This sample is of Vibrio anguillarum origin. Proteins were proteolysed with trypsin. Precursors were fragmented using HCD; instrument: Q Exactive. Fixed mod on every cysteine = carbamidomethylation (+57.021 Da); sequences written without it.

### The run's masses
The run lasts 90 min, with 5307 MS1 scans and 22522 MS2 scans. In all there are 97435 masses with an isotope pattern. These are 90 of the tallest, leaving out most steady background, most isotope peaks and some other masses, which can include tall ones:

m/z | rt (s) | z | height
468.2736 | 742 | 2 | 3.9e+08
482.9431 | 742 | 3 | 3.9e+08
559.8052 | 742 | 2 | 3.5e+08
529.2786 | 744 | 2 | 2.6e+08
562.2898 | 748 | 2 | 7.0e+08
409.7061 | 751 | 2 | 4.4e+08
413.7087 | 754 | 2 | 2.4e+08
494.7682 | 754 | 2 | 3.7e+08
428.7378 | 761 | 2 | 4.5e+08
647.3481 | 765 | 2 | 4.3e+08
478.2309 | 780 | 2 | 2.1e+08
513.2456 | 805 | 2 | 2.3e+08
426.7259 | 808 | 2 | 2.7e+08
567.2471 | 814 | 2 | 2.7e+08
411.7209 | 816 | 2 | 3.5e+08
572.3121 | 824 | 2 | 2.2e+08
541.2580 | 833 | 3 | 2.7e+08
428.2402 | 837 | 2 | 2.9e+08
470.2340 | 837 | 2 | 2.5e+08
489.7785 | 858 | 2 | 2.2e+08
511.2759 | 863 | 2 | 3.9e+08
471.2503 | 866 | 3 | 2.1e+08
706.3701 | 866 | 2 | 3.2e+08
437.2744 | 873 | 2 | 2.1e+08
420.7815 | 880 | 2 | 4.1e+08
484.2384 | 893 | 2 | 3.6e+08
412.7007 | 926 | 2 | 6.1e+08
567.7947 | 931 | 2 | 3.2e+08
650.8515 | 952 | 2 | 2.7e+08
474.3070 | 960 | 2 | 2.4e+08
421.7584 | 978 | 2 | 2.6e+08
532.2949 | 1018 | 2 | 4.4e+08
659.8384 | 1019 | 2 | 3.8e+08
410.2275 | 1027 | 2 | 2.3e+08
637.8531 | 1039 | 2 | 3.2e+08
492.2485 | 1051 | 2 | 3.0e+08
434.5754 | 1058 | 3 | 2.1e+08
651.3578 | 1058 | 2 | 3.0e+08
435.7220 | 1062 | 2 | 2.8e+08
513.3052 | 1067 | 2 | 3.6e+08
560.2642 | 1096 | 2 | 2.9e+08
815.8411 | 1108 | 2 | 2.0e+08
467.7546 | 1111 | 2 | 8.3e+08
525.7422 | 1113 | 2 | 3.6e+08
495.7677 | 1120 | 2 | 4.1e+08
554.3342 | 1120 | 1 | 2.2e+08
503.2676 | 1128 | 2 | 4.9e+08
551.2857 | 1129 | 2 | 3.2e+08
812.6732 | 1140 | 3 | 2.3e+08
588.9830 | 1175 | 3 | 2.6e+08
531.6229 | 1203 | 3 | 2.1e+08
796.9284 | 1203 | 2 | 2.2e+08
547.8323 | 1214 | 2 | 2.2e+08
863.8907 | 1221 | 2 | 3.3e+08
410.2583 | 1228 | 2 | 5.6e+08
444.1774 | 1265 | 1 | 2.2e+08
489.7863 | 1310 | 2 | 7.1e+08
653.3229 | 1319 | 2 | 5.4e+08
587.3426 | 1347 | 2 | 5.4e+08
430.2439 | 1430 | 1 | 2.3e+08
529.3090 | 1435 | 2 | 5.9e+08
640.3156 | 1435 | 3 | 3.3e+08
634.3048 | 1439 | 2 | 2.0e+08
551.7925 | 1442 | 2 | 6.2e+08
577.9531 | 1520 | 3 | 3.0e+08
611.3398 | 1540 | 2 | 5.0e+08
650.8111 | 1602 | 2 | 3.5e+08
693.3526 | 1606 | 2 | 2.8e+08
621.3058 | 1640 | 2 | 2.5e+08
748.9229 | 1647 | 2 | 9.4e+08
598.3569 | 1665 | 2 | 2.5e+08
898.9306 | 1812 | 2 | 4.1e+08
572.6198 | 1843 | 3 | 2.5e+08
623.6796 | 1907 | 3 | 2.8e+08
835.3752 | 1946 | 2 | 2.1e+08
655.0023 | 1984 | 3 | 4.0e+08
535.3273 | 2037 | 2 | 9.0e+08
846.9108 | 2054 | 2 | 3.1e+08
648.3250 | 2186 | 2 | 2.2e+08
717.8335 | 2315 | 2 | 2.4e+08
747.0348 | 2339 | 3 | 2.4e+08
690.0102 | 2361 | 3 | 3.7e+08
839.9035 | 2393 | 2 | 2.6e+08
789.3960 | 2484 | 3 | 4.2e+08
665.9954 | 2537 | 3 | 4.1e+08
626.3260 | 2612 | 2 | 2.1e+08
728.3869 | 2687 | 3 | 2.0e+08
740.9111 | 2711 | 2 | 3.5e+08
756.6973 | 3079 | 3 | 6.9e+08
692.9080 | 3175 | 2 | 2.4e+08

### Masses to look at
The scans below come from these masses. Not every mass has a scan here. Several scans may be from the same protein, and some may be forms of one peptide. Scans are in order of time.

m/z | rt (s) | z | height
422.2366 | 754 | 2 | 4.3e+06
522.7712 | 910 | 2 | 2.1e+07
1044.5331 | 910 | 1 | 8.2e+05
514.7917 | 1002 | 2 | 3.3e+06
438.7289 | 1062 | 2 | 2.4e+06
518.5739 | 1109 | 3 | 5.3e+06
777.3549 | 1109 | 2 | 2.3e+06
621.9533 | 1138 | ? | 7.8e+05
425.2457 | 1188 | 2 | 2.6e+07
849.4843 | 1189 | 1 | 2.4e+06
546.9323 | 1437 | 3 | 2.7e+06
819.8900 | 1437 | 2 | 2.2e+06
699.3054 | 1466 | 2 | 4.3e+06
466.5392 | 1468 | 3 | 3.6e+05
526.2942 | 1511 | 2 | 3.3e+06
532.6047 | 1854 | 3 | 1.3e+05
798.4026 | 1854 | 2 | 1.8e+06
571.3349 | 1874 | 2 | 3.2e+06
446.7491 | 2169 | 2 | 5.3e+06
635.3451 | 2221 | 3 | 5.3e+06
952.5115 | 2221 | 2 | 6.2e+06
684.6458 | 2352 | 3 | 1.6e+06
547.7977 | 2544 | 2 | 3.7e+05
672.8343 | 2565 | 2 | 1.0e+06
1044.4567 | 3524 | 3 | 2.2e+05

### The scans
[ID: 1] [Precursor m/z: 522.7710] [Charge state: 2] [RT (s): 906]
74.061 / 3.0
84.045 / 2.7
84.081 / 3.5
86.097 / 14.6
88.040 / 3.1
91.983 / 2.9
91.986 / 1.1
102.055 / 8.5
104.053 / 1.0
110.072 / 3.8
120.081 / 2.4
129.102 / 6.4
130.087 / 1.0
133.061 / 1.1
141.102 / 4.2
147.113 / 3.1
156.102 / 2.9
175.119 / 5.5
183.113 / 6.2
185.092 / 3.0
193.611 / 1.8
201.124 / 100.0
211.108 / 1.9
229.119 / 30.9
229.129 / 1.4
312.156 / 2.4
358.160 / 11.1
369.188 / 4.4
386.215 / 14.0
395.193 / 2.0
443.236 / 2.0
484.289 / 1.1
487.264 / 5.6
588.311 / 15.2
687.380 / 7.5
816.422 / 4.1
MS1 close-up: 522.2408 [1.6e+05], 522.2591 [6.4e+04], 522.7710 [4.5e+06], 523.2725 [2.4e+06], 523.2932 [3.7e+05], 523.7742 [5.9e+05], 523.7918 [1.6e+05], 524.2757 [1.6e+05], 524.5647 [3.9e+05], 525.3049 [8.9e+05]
Candidate: DIEVTTPGGR (99%)
Protein: Elongation factor P-like protein (yeiP, A0A191W4J5)
Peak assignments:
201.124: a2+
229.119: b2+
588.311: y6+
86.097: L/I immonium
386.215: y4+
358.160: b3+
102.055: E immonium
687.380: y7+
487.264: y5+
175.119: y1+
369.188: y4-NH3+
816.422: y8+
88.040: a1+
74.061: T immonium
84.045: E-H2O immonium
211.108: b2-H2O+

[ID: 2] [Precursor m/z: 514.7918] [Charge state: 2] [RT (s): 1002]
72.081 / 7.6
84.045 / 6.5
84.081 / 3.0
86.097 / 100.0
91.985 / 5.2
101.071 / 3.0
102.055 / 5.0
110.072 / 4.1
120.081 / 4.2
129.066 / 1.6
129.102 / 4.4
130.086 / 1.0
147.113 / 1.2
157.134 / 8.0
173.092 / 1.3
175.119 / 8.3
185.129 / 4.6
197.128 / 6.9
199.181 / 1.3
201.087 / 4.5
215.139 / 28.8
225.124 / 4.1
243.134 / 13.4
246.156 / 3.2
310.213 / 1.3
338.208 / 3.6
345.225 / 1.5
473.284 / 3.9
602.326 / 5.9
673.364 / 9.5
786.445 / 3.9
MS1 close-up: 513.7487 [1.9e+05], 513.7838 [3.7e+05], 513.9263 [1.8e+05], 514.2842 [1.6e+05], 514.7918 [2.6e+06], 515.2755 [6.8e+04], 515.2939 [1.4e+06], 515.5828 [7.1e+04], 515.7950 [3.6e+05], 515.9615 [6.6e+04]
Candidate: ELIAEQVAR (99%)
Protein: Heme utilization cystosolic carrier protein HutX (hutX, A0AAW4B5D2)
Peak assignments:
86.097: L/I immonium
215.139: a2+
243.134: b2+
673.364: y6+
175.119: y1+
157.134: internal-IA-CO
72.081: V immonium
84.045: E-H2O immonium
602.326: y5+
102.055: a1+
185.129: internal-IA
201.087: internal-AE
225.124: b2-H2O+
473.284: y4+
786.445: y7+
338.208: b3-H2O+
246.156: y2+
101.071: Q immonium
345.225: y3+
173.092: internal-AE-CO

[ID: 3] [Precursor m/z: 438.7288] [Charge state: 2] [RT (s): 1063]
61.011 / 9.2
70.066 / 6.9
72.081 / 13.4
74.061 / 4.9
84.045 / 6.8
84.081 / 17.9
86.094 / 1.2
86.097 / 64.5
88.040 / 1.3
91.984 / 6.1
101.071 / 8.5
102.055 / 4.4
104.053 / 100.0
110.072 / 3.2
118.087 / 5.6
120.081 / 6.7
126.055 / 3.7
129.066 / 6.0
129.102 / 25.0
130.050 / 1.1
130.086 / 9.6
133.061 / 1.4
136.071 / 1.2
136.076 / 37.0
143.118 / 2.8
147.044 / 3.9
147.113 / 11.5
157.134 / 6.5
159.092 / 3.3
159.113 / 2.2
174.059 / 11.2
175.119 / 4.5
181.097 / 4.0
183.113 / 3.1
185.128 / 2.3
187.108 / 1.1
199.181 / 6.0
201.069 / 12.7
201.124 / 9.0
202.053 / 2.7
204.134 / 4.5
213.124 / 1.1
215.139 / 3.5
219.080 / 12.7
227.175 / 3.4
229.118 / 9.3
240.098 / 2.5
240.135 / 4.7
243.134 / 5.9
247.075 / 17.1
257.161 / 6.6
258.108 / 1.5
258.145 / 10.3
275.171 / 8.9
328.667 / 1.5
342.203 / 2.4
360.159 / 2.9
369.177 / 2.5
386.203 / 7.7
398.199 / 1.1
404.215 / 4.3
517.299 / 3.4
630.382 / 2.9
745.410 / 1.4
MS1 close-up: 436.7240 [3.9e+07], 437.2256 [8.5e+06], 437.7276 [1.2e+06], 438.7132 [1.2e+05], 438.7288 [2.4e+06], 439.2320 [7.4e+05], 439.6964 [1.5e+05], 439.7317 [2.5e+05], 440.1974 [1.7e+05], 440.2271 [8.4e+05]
Candidate: MDLLEQK (99%)
Protein: Heme utilization cystosolic carrier protein HutX (hutX, A0AAW4B5D2)
Peak assignments:
104.053: M immonium
86.097: L/I immonium
129.102: y1-H2O+
84.081: K-NH3 immonium
247.075: b2+
219.080: a2+
147.113: y1+
258.145: y2-NH3+
130.086: y1-NH3+
229.118: internal-DL
201.124: internal-DL-CO
275.171: y2+
101.071: Q immonium
386.203: y3-H2O+
84.045: E-H2O immonium
257.161: y2-H2O+
199.181: internal-LL-CO
243.134: internal-LE
102.055: E immonium
404.215: y3+
215.139: internal-LE-CO
517.299: y4+
227.175: internal-LL
360.159: b3+
630.382: y5+
240.098: internal-EQ-H2O
342.203: internal-DLL
258.108: internal-EQ
745.410: y6+
88.040: D immonium

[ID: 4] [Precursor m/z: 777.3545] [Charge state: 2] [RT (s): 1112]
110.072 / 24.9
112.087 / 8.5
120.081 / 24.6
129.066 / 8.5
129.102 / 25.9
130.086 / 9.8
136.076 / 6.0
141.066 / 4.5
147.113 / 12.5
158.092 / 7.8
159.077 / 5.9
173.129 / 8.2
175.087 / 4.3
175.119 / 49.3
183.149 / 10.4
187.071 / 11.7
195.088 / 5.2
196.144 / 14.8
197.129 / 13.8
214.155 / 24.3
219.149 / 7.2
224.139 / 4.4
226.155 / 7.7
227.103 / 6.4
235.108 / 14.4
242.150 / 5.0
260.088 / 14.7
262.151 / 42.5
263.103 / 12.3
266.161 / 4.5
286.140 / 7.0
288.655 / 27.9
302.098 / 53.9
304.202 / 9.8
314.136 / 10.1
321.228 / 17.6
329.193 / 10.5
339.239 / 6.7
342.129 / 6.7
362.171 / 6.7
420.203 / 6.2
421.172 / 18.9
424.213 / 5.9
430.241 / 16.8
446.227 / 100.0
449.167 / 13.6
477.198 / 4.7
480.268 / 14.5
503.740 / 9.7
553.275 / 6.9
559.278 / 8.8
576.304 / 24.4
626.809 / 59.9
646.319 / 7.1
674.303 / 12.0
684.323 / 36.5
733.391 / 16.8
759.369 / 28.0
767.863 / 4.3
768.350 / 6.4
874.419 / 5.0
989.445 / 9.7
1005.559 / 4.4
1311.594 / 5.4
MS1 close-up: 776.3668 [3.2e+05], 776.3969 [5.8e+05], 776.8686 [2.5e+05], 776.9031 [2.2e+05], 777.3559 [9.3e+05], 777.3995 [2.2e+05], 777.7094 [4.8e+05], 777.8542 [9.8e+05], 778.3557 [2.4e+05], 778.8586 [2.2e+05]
Candidate: ADDFVDTVDMNRR (99%)
Protein: Elongation factor P-like protein (yeiP, A0A191W4J5)
Peak assignments:
446.227: y7++
626.809: y10++
302.098: b3+
175.119: y1+
684.323: y11++
120.081: F immonium
576.304: y4+
421.172: a4+
235.108: internal-DF-CO
449.167: b4+
263.103: internal-DF
674.303: y5-NH3+
187.071: b2+
989.445: y8-NH3+
503.740: y8++
559.278: y4-NH3+
112.087: R-NH3 immonium
158.092: y1-NH3+
553.275: y9++
362.171: internal-DFV
768.350: parent-H2O++
159.077: a2+
874.419: y7-NH3+
477.198: internal-DDFV

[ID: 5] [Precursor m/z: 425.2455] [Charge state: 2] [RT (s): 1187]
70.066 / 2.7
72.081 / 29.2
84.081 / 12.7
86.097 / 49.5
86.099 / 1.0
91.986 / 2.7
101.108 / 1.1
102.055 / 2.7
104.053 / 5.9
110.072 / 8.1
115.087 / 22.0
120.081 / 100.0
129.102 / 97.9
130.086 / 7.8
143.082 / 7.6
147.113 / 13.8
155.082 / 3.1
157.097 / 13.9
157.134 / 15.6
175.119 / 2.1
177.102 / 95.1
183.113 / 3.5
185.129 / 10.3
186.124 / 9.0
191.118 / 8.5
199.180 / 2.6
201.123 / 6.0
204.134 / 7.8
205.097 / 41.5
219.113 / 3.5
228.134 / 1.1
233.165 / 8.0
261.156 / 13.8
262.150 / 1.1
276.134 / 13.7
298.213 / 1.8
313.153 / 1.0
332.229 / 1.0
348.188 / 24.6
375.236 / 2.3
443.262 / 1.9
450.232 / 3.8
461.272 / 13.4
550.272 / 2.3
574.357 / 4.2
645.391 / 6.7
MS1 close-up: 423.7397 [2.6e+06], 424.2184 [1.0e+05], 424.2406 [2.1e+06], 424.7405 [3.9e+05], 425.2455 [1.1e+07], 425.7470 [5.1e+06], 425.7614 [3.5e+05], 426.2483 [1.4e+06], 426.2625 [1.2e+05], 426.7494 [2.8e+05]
Candidate: GFAIISGGK (99%)
Protein: Elongation factor P-like protein (yeiP, A0A191W4J5)
Peak assignments:
120.081: F immonium
129.102: y1-H2O+
177.102: a2+
86.097: L/I immonium
205.097: b2+
348.188: y4+
157.134: internal-AI-CO
147.113: y1+
261.156: y3+
276.134: b3+
461.272: y5+
84.081: K-NH3 immonium
185.129: internal-AI
186.124: y2-H2O+
191.118: internal-FA-CO
130.086: y1-NH3+
204.134: y2+
645.391: y7+
201.123: internal-IS
574.357: y6+
219.113: internal-FA
183.113: internal-IS-H2O
443.262: y5-H2O+
298.213: internal-AII
101.108: K immonium

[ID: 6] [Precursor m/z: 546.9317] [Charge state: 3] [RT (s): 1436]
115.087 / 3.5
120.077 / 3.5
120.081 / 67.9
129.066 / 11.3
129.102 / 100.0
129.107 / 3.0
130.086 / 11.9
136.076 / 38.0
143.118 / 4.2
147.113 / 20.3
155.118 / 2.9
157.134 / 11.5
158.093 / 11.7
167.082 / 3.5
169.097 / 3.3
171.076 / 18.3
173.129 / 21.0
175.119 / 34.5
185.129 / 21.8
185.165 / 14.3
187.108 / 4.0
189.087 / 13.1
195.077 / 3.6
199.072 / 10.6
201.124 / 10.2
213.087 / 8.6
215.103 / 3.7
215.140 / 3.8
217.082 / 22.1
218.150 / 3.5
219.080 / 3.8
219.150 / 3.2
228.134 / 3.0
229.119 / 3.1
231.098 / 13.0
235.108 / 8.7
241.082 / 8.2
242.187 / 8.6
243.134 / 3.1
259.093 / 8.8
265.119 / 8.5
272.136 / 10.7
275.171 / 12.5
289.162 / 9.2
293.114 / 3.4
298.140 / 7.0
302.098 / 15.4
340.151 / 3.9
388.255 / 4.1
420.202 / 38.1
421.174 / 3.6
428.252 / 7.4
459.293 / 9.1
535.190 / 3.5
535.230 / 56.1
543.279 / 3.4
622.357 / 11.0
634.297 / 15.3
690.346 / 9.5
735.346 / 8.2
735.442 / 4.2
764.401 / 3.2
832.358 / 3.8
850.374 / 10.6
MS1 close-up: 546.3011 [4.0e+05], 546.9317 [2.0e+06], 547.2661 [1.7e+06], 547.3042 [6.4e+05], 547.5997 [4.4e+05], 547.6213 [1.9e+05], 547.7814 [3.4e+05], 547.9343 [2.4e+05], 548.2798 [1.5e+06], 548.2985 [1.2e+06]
Candidate: LKADDFVDTVDMNR (99%)
Protein: Elongation factor P-like protein (yeiP, A0A191W4J5)
Peak assignments:
120.081: F immonium
535.230: y4+
420.202: y3+
175.119: y1+
302.098: internal-ADD
634.297: y5+
158.093: y1-NH3+
272.136: y2-NH3+
850.374: y7+
690.346: b6+
289.162: y2+
242.187: b2+
735.346: y6+
428.252: b4+
832.358: y7-H2O+
543.279: b5+

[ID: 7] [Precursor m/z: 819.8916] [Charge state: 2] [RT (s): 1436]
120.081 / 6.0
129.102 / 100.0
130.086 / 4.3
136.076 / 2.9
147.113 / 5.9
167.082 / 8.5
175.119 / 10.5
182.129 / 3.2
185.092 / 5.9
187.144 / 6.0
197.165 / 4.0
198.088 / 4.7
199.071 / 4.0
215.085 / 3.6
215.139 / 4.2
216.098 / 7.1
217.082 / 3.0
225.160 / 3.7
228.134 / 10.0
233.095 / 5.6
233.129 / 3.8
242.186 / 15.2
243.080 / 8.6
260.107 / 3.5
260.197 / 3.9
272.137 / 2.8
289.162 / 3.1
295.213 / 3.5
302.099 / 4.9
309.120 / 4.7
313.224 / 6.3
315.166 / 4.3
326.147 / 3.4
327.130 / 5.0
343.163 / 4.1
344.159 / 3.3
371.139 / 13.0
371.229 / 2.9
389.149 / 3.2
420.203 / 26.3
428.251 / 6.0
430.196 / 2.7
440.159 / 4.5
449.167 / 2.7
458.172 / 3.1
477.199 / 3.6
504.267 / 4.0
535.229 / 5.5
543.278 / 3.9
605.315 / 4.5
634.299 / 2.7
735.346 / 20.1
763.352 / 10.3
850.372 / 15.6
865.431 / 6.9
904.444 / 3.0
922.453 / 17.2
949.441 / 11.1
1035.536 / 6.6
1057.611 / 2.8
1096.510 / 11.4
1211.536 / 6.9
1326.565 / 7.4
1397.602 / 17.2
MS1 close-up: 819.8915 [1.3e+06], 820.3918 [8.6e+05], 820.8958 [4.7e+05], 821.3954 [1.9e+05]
The same neutral mass as scan 6, in a different charge state and at about the same time. Recurring here: that scan's b5+, y1+, y2+, y3+, y4+, y5+, y6+ and y7+.
Candidate: LKADDFVDTVDMNR (99%)
Protein: Elongation factor P-like protein (yeiP, A0A191W4J5)
Peak assignments:
420.203: y3+
735.346: y6+
1397.602: y12+
850.372: y7+
242.186: b2+
1096.510: y9+
949.441: y8+
175.119: y1+
763.352: y13++
1326.565: y11+
1211.536: y10+
313.224: b3+
120.081: F immonium
428.251: b4+
535.229: y4+
302.099: internal-ADD
315.166: internal-KAD
543.278: b5+
225.160: b2-NH3+
477.199: internal-DDFV
295.213: b3-H2O+
289.162: y2+
904.444: b8+
272.137: y2-NH3+
449.167: internal-ADDF
634.299: y5+
430.196: internal-KADD

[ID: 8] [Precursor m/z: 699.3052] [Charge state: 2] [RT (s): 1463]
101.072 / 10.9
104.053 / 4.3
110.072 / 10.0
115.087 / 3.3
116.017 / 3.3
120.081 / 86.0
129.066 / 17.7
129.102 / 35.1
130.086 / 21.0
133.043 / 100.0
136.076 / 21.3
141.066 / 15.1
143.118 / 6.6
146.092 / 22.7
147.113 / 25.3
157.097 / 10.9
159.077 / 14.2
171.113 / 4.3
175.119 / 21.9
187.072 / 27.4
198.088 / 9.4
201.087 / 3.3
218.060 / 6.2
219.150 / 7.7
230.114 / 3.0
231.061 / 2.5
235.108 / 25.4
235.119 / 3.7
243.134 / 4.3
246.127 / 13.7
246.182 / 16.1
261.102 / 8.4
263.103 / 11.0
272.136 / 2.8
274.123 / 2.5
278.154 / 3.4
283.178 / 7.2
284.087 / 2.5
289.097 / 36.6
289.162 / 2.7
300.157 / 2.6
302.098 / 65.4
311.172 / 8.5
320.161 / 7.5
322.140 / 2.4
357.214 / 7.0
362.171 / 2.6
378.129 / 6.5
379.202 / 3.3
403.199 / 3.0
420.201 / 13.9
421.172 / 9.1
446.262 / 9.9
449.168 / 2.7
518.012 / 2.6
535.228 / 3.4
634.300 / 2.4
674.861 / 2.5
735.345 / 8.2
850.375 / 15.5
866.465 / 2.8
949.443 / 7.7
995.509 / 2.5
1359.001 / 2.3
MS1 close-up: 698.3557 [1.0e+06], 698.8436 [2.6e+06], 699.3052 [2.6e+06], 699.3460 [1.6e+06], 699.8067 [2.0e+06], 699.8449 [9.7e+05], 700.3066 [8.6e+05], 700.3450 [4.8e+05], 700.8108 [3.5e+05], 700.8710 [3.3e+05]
Relative to scan 4, this peptide measures about 156.10 Da lighter. Shared peaks include scan 4's b2+, b3+, b4+ and y1+. Shifted by that mass: that scan's y4+ to 420.201 (y3+ here).
Candidate: ADDFVDTVDMNR (99%)
Protein: Elongation factor P-like protein (yeiP, A0A191W4J5)
Peak assignments:
120.081: F immonium
302.098: b3+
187.072: b2+
175.119: y1+
850.375: y7+
159.077: a2+
420.201: y3+
421.172: a4+
735.345: y6+
949.443: y8+
378.129: internal-DDF
104.053: M immonium
535.228: y4+
272.136: y2-NH3+
289.162: y2+
449.168: b4+
362.171: internal-DFV
284.087: b3-H2O+
634.300: y5+
Probable co-eluting peptide: AGCLESSFVAEVK (2+), giving b2+ 129.066, y1+ 147.113, y2+ 246.182, b3+ 289.097, y4+ 446.262, y8+ 866.465, y9+ 995.509

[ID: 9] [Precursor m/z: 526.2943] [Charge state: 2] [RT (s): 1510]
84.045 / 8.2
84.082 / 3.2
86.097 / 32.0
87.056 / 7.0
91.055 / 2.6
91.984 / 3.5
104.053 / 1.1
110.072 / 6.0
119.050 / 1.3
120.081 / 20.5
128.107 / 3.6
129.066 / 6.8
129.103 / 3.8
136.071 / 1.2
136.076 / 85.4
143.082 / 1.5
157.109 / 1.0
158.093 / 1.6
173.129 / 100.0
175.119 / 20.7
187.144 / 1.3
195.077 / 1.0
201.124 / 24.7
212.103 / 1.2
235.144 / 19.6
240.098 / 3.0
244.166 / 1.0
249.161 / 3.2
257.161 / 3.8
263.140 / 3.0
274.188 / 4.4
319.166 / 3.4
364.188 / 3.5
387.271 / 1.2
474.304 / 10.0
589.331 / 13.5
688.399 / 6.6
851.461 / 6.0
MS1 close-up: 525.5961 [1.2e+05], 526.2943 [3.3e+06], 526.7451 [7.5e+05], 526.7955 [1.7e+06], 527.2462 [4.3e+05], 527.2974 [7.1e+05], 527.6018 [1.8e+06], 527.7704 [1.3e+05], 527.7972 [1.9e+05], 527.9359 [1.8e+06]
Candidate: SLYVDSLVR (99%)
Protein: DUF2058 domain-containing protein (DYL72_16220, A0A241NMS5)
Peak assignments:
173.129: a2+
136.076: Y immonium
86.097: L/I immonium
201.124: b2+
175.119: y1+
235.144: internal-YV-CO
589.331: y5+
474.304: y4+
688.399: y6+
851.461: y7+
274.188: y2+
257.161: y2-NH3+
364.188: b3+
263.140: internal-YV
158.093: y1-NH3+
387.271: y3+
157.109: y1-H2O+

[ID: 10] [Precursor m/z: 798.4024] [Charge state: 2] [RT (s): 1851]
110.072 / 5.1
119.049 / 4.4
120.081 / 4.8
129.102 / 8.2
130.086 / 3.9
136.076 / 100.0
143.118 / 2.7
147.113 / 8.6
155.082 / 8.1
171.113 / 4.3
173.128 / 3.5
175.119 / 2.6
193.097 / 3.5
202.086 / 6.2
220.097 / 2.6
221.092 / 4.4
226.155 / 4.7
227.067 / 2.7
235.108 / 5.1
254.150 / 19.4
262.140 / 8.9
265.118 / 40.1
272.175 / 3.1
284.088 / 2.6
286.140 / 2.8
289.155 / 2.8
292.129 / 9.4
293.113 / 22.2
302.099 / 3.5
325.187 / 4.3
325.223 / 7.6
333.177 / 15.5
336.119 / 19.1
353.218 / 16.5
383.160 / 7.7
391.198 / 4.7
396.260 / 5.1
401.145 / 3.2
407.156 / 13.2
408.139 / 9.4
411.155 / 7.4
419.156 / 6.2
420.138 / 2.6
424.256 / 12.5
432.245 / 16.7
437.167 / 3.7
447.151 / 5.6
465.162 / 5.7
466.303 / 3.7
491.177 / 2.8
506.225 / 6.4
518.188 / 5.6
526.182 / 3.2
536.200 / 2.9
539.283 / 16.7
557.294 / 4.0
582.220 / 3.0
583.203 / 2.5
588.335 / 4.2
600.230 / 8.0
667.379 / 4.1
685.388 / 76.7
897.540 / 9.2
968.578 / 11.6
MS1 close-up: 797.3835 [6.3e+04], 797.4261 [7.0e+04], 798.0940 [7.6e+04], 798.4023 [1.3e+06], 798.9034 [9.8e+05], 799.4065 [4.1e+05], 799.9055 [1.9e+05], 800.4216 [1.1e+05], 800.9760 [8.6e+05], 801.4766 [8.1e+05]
Candidate: YEDGYAVIPGVVADK (99%)
Protein: DUF2058 domain-containing protein (DYL72_16220, A0A241NMS5)
Peak assignments:
136.076: Y immonium
685.388: y7+
265.118: a2+
293.113: b2+
254.150: internal-PGV
336.119: internal-DGY
539.283: internal-PGVVAD
432.245: y4+
353.218: internal-PGVV
333.177: y3+
407.156: internal-DGYA
424.256: internal-PGVVA
968.578: y10+
292.129: internal-GYA
408.139: b3+
897.540: y9+
262.140: y2+
147.113: y1+
129.102: y1-H2O+
155.082: internal-PG
465.162: b4+
447.151: b4-H2O+
235.108: internal-YA
391.198: internal-GYAV
221.092: internal-GY
171.113: internal-AV
588.335: y6+
667.379: y7-H2O+
130.086: y1-NH3+
437.167: a4+
193.097: internal-GY-CO
302.099: internal-EDG
286.140: internal-VAD
143.118: internal-AV-CO
284.088: internal-EDG-H2O

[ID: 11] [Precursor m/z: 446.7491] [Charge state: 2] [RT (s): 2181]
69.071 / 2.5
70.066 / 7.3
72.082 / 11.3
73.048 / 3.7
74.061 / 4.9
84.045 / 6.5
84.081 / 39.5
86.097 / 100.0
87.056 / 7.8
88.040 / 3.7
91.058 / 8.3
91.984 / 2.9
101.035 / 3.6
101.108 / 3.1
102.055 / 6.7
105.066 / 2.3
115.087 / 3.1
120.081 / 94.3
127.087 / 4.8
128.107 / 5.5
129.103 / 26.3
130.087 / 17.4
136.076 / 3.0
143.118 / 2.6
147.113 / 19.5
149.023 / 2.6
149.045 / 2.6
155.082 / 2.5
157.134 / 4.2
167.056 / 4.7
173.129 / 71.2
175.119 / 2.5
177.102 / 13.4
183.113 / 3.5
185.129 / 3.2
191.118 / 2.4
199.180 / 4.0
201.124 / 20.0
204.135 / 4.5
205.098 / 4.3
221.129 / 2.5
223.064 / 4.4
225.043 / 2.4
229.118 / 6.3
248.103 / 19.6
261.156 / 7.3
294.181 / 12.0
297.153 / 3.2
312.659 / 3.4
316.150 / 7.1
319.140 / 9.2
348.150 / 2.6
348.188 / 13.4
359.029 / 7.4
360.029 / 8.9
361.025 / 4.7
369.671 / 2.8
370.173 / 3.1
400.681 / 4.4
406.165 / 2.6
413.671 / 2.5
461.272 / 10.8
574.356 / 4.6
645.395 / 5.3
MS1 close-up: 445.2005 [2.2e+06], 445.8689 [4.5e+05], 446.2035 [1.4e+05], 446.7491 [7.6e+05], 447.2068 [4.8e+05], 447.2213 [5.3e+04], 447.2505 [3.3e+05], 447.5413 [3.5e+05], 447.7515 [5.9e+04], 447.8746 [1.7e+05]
Against scan 5, the neutral mass is about 43.01 Da heavier. Shared peaks include that scan's y1+, y2+, y3+, y4+, y5+, y6+ and y7+. Shifted by that mass: that scan's b2+ to 248.103, b3+ to 319.140.
Candidate: (carb)-GFAIISGGK (85%)
Protein: Elongation factor P-like protein (yeiP, A0A191W4J5)
Peak assignments:
86.097: L/I immonium
120.081: F immonium
173.129: internal-IS-CO
84.081: K-NH3 immonium
129.103: y1-H2O+
201.124: internal-IS
248.103: b2+
147.113: y1+
130.087: y1-NH3+
348.188: y4+
461.272: y5+
319.140: b3+
261.156: y3+
645.395: y7+
574.356: y6+
204.135: y2+
157.134: internal-AI-CO
101.035: b1+
183.113: internal-IS-H2O
185.129: internal-AI
101.108: K immonium

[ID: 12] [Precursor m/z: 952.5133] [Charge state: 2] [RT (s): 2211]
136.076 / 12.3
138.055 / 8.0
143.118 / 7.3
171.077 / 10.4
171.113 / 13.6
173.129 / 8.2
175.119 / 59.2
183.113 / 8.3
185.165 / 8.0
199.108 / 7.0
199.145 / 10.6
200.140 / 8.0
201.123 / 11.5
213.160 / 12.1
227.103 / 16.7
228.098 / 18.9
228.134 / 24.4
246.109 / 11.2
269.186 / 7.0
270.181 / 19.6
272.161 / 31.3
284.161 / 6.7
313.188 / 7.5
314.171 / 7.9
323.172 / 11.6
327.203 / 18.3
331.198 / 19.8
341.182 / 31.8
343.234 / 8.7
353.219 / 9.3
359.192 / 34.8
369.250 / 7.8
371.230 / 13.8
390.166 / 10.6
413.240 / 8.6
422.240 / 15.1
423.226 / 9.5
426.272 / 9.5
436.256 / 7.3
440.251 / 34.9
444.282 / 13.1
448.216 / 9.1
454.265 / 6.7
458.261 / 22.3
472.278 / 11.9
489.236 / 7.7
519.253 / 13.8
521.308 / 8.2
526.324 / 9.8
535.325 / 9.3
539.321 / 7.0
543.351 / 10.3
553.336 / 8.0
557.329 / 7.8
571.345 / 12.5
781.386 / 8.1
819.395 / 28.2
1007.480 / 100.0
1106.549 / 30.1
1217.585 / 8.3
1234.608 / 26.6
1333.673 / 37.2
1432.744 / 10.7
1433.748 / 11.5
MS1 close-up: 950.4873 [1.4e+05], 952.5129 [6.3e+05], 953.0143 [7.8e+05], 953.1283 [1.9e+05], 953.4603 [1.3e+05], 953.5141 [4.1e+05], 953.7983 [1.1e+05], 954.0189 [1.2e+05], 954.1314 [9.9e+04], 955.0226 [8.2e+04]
Candidate: LSTGLVVQVPEYVATGDR (99%)
Protein: Elongation factor P-like protein (yeiP, A0A191W4J5)
Peak assignments:
1007.480: y9+
175.119: y1+
1333.673: y12+
359.192: b4+
341.182: b4-H2O+
272.161: internal-TGL
1106.549: y10+
1234.608: y11+
228.134: internal-VQ
331.198: a4+
270.181: internal-GLV
228.098: internal-STG-H2O
327.203: internal-VVQ
227.103: internal-PE
519.253: y5+
371.230: internal-TGLV
171.113: internal-GL
444.282: a5+
571.345: b6+
136.076: Y immonium
213.160: internal-LV
472.278: b5+
1433.748: y13+ 13C
201.123: b2+
246.109: internal-STG
1432.744: y13+
390.166: internal-PEY
199.145: internal-VV
543.351: a6+
426.272: internal-VVQV
448.216: y4+
1217.585: y11-NH3+
183.113: b2-H2O+
173.129: a2+
781.386: y7+
200.140: internal-VQ-CO
185.165: internal-LV-CO
553.336: b6-H2O+
369.250: internal-GLVV
489.236: internal-VPEY
143.118: internal-GL-CO
199.108: internal-PE-CO
284.161: b3-H2O+
454.265: b5-H2O+

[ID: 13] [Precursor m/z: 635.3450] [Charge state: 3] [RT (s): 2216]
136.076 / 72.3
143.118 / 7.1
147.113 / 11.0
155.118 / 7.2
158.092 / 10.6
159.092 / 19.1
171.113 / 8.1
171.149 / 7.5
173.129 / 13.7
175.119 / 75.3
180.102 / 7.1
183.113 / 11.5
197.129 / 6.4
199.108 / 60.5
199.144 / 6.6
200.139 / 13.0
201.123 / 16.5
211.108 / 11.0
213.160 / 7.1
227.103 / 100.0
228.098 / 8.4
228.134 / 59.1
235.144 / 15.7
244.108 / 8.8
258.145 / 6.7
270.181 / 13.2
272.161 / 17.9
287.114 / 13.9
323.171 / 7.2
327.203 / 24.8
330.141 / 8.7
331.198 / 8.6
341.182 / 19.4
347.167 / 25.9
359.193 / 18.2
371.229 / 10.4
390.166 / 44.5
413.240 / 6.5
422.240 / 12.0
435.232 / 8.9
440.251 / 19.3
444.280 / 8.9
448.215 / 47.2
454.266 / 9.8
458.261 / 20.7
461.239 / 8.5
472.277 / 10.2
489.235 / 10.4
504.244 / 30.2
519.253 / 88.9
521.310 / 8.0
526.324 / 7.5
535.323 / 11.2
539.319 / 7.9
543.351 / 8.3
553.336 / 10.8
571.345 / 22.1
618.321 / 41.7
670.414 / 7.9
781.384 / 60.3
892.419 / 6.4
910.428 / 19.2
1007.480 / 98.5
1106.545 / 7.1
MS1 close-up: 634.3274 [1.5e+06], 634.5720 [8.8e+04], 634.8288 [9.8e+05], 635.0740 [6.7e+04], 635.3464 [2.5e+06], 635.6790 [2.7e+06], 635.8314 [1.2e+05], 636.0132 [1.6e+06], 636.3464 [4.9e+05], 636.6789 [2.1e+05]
The same neutral mass as scan 12, at another charge and at about the same time. The peaks in common include that scan's b5+, b6+, y1+, y4+, y5+, y7+, y9+ and y10+.
Candidate: LSTGLVVQVPEYVATGDR (99%)
Protein: Elongation factor P-like protein (yeiP, A0A191W4J5)
Peak assignments:
227.103: internal-PE
1007.480: y9+
519.253: y5+
175.119: y1+
136.076: Y immonium
199.108: internal-PE-CO
781.384: y7+
228.134: internal-VQ
448.215: y4+
390.166: internal-PEY
618.321: y6+
504.244: y9++
347.167: y3+
327.203: internal-VVQ
571.345: b6+
341.182: b4-H2O+
910.428: y8+
359.193: b4+
272.161: internal-TGL
201.123: b2+
173.129: a2+
270.181: internal-GLV
200.139: internal-VQ-CO
183.113: b2-H2O+
553.336: b6-H2O+
158.092: y1-NH3+
489.235: internal-VPEY
371.229: internal-TGLV
472.277: b5+
454.266: b5-H2O+
444.280: a5+
330.141: y3-NH3+
331.198: a4+
543.351: a6+
171.113: internal-GL
670.414: b7+
171.149: internal-VV-CO
1106.545: y10+
213.160: internal-LV
143.118: internal-GL-CO
199.144: internal-VV
892.419: y8-H2O+
197.129: internal-VP

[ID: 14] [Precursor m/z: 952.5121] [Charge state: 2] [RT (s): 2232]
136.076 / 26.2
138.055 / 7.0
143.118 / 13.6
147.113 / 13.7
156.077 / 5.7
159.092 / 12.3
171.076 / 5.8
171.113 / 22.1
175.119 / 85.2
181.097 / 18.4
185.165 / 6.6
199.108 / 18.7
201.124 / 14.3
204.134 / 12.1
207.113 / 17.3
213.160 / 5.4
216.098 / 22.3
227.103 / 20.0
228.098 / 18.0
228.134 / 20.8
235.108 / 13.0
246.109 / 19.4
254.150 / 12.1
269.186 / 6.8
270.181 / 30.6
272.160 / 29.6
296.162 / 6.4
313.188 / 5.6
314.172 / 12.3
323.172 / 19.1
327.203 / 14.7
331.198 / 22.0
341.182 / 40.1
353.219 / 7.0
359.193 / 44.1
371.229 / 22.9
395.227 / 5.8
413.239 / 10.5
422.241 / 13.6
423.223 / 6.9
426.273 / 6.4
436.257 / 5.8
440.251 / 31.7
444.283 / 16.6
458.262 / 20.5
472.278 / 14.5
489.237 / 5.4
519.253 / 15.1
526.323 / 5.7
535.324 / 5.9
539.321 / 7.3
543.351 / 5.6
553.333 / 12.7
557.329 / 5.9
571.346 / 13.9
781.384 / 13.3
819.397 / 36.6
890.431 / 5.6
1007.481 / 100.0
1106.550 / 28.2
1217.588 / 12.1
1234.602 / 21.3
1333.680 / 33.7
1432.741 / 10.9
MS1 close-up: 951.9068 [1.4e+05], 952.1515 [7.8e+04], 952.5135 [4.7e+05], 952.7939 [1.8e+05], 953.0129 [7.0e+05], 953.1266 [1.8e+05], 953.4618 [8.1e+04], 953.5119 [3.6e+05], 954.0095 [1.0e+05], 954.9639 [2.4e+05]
The same precursor as scan 12 and at about the same time. Recurring here: that scan's y1+, y5+, y7+, y9+, y10+, y11+, y12+ and y13+.
Candidate: LSTGLVVQVPEYVATGDR (99%)
Protein: Elongation factor P-like protein (yeiP, A0A191W4J5)
Peak assignments:
1007.481: y9+
175.119: y1+
359.193: b4+
341.182: b4-H2O+
1333.680: y12+
270.181: internal-GLV
272.160: internal-TGL
1106.550: y10+
136.076: Y immonium
371.229: internal-TGLV
171.113: internal-GL
331.198: a4+
1234.602: y11+
228.134: internal-VQ
227.103: internal-PE
246.109: internal-STG
199.108: internal-PE-CO
228.098: internal-STG-H2O
444.283: a5+
519.253: y5+
327.203: internal-VVQ
472.278: b5+
201.124: b2+
571.346: b6+
143.118: internal-GL-CO
781.384: y7+
553.333: b6-H2O+
254.150: internal-TGL-H2O
1217.588: y11-NH3+
1432.741: y13+
185.165: internal-LV-CO
426.273: internal-VVQV
543.351: a6+
489.237: internal-VPEY
213.160: internal-LV

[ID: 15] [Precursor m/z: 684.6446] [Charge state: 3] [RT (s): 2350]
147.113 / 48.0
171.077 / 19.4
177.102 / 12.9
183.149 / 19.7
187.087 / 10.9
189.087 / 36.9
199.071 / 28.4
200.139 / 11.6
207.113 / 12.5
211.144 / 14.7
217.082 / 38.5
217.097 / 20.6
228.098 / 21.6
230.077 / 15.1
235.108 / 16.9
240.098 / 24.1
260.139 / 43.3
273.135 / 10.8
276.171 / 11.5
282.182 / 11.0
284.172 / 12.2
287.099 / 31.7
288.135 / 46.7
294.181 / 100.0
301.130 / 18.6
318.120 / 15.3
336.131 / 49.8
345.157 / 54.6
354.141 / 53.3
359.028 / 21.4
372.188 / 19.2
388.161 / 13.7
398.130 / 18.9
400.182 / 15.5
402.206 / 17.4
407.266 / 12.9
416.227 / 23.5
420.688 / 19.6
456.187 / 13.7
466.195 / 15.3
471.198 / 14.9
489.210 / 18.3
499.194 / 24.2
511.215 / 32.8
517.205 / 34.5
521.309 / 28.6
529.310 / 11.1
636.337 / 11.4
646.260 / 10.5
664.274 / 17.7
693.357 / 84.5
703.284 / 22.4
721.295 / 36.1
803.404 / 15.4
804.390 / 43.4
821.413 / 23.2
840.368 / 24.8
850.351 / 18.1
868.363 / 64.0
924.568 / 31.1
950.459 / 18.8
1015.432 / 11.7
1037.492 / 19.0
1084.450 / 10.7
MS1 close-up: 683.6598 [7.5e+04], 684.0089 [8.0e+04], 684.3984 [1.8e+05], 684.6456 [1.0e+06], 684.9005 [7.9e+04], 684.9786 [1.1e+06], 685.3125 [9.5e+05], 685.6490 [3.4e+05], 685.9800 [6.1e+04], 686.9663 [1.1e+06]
Candidate: ESHYFGFFSEQGDNIFK (99%)
Protein: Heme utilization cystosolic carrier protein HutX (hutX, A0AAW4B5D2)
Peak assignments:
294.181: y2+
693.357: y6+
868.363: b7+
354.141: b3+
336.131: b3-H2O+
147.113: y1+
804.390: y7-NH3+
217.082: b2+
189.087: a2+
721.295: b6+
517.205: b4+
287.099: internal-GDN
521.309: y4+
199.071: b2-H2O+
840.368: a7+
499.194: b4-H2O+
821.413: y7+
703.284: b6-H2O+
217.097: internal-FS-H2O
1037.492: y9+
950.459: y8+
301.130: internal-HY
489.210: a4+
850.351: b7-H2O+
664.274: b5+
402.206: y7-H2O++
235.108: internal-FS
400.182: internal-GDNI
803.404: y7-H2O+
230.077: internal-DN
388.161: internal-SHY
407.266: y3+
207.113: internal-FS-CO
1015.432: b8+
276.171: y2-H2O+
636.337: y5+
273.135: internal-HY-CO
1084.450: b9-H2O+
646.260: b5-H2O+

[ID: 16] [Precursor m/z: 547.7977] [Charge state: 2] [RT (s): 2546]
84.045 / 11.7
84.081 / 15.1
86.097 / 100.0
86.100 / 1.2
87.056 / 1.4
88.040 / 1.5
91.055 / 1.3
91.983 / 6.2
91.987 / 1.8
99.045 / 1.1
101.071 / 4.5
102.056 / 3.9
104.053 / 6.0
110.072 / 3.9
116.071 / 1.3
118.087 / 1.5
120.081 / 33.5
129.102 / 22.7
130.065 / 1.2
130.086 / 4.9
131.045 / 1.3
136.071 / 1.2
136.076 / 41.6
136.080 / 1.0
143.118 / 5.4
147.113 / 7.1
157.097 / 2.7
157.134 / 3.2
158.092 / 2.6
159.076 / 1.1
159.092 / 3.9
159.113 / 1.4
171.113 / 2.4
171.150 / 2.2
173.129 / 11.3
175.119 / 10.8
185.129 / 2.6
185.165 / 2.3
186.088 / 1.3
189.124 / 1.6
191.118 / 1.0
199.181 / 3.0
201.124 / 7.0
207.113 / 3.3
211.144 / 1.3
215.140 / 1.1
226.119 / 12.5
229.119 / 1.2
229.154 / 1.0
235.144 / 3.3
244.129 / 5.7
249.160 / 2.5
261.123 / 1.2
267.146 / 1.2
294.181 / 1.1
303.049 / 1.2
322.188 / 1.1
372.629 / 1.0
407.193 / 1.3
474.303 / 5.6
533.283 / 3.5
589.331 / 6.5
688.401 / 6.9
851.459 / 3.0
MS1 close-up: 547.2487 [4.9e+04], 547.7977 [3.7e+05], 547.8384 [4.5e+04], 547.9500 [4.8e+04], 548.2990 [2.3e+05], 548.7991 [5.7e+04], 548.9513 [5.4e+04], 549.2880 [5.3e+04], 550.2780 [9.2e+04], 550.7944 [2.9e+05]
Compared with scan 9, this peptide measures about 43.01 Da heavier. Shared peaks include that scan's y1+, y4+, y5+, y6+ and y7+. Moved by the same mass: scan 9's b2+ to 244.129, b3+ to 407.193.
Candidate: (carb)-SLYVDSLVR (90%)
Protein: DUF2058 domain-containing protein (DYL72_16220, A0A241NMS5)
Peak assignments:
86.097: L/I immonium
136.076: Y immonium
226.119: b2-H2O+
173.129: internal-SL-CO
175.119: y1+
201.124: internal-SL
688.401: y6+
589.331: y5+
244.129: b2+
474.303: y4+
851.459: y7+
158.092: y1-NH3+
88.040: D immonium
407.193: b3+
131.045: b1+

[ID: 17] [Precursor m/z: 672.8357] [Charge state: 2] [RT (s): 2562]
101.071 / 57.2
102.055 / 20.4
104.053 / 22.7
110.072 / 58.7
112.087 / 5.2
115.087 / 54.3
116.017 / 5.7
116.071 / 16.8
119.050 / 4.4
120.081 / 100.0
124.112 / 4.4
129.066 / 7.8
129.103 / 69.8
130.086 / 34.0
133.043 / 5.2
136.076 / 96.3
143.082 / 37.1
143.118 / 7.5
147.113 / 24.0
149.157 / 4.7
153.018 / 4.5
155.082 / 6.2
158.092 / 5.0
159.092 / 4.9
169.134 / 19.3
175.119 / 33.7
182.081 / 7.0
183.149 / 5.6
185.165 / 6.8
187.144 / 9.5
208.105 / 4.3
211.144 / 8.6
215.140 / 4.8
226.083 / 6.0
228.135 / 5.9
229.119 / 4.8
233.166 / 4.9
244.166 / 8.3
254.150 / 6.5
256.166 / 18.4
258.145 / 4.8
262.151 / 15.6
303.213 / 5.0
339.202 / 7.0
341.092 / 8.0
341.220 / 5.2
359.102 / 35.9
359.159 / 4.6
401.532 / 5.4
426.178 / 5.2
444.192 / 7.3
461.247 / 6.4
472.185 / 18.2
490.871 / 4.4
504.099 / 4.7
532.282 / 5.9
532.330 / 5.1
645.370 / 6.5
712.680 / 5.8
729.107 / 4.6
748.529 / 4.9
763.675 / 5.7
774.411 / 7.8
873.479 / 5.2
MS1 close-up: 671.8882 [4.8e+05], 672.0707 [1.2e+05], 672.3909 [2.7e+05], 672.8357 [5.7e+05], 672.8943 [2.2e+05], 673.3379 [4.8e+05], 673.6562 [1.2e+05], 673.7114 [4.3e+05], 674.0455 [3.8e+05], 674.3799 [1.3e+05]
Candidate: none found

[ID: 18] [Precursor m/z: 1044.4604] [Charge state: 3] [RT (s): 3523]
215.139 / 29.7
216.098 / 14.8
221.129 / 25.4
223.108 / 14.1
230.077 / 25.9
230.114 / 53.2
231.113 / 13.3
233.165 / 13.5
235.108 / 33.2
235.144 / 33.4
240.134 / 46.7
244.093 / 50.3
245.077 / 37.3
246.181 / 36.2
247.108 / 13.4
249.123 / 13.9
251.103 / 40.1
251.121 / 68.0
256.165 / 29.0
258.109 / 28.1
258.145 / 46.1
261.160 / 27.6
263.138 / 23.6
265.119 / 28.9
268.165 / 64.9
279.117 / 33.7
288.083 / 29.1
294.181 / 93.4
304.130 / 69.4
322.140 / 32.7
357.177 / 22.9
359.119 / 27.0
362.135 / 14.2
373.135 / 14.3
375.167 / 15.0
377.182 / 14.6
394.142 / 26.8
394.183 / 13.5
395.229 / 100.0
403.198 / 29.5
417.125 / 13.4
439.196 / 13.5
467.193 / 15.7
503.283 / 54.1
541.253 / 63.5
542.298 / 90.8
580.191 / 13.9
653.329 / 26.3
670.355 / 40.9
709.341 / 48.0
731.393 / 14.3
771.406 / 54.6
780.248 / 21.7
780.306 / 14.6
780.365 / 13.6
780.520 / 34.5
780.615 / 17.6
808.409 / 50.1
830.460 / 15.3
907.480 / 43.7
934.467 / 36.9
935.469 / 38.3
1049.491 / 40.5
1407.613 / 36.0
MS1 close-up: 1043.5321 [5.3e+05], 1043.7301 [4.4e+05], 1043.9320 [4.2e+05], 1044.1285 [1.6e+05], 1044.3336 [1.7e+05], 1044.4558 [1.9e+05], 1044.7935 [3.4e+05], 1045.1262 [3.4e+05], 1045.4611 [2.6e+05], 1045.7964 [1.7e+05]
Candidate: AVSFSYVDGDEYIFMDNEDYTQFTFK (90%)
Protein: Elongation factor P-like protein (yeiP, A0A191W4J5)
Peak assignments:
395.229: y3+
294.181: y2+
542.298: y4+
304.130: internal-SFS-H2O
771.406: y6+
240.134: b3-H2O+
258.145: b3+
670.355: y5+
1049.491: y8+
935.469: y7+ 13C
934.467: y7+
1407.613: y11+
322.140: internal-SFS
288.083: internal-DGD
359.119: internal-DNE
394.142: internal-FMD
653.329: y5-NH3+
263.138: y4-NH3++
377.182: internal-TQF
417.125: internal-DGDE

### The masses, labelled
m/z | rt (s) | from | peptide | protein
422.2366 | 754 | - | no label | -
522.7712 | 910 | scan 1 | DIEVTTPGGR | yeiP
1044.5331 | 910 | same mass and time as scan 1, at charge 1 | DIEVTTPGGR | yeiP
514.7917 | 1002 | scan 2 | ELIAEQVAR | hutX
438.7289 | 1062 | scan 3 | MDLLEQK | hutX
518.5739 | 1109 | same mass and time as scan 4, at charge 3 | ADDFVDTVDMNRR | yeiP
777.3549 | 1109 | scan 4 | ADDFVDTVDMNRR | yeiP
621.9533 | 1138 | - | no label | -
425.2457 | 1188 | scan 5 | GFAIISGGK | yeiP
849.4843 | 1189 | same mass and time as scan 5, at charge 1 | GFAIISGGK | yeiP
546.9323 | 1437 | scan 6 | LKADDFVDTVDMNR | yeiP
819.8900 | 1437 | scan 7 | LKADDFVDTVDMNR | yeiP
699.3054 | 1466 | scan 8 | ADDFVDTVDMNR | yeiP
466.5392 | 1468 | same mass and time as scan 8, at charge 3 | ADDFVDTVDMNR | yeiP
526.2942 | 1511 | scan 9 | SLYVDSLVR | DUF2058 domain-containing protein (A0A241NMS5)
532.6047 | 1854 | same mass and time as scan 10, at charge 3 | YEDGYAVIPGVVADK | DUF2058 domain-containing protein (A0A241NMS5)
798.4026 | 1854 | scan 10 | YEDGYAVIPGVVADK | DUF2058 domain-containing protein (A0A241NMS5)
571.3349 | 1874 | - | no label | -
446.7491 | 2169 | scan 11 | (carb)-GFAIISGGK | yeiP
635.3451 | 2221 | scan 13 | LSTGLVVQVPEYVATGDR | yeiP
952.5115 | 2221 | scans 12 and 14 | LSTGLVVQVPEYVATGDR | yeiP
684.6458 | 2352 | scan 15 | ESHYFGFFSEQGDNIFK | hutX
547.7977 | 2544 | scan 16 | (carb)-SLYVDSLVR | DUF2058 domain-containing protein (A0A241NMS5)
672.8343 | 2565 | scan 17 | no label | -
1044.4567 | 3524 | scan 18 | AVSFSYVDGDEYIFMDNEDYTQFTFK | yeiP

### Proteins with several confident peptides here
- Scans 1, 4, 5, 6, 7, 8, 11, 12, 13, 14 and 18: 7 peptides of Elongation factor P-like protein (yeiP, A0A191W4J5). These scans cover residues 10-18, 24-33, 56-96 and 157-174 of its 188 residues.
- Scans 2, 3 and 15: 3 peptides of Heme utilization cystosolic carrier protein HutX (hutX, A0AAW4B5D2). These scans cover residues 1-7, 123-139 and 149-157 of its 169 residues.
- Scans 9, 10 and 16: 2 peptides of DUF2058 domain-containing protein (DYL72_16220, A0A241NMS5). These scans cover residues 103-111 and 124-138 of its 175 residues.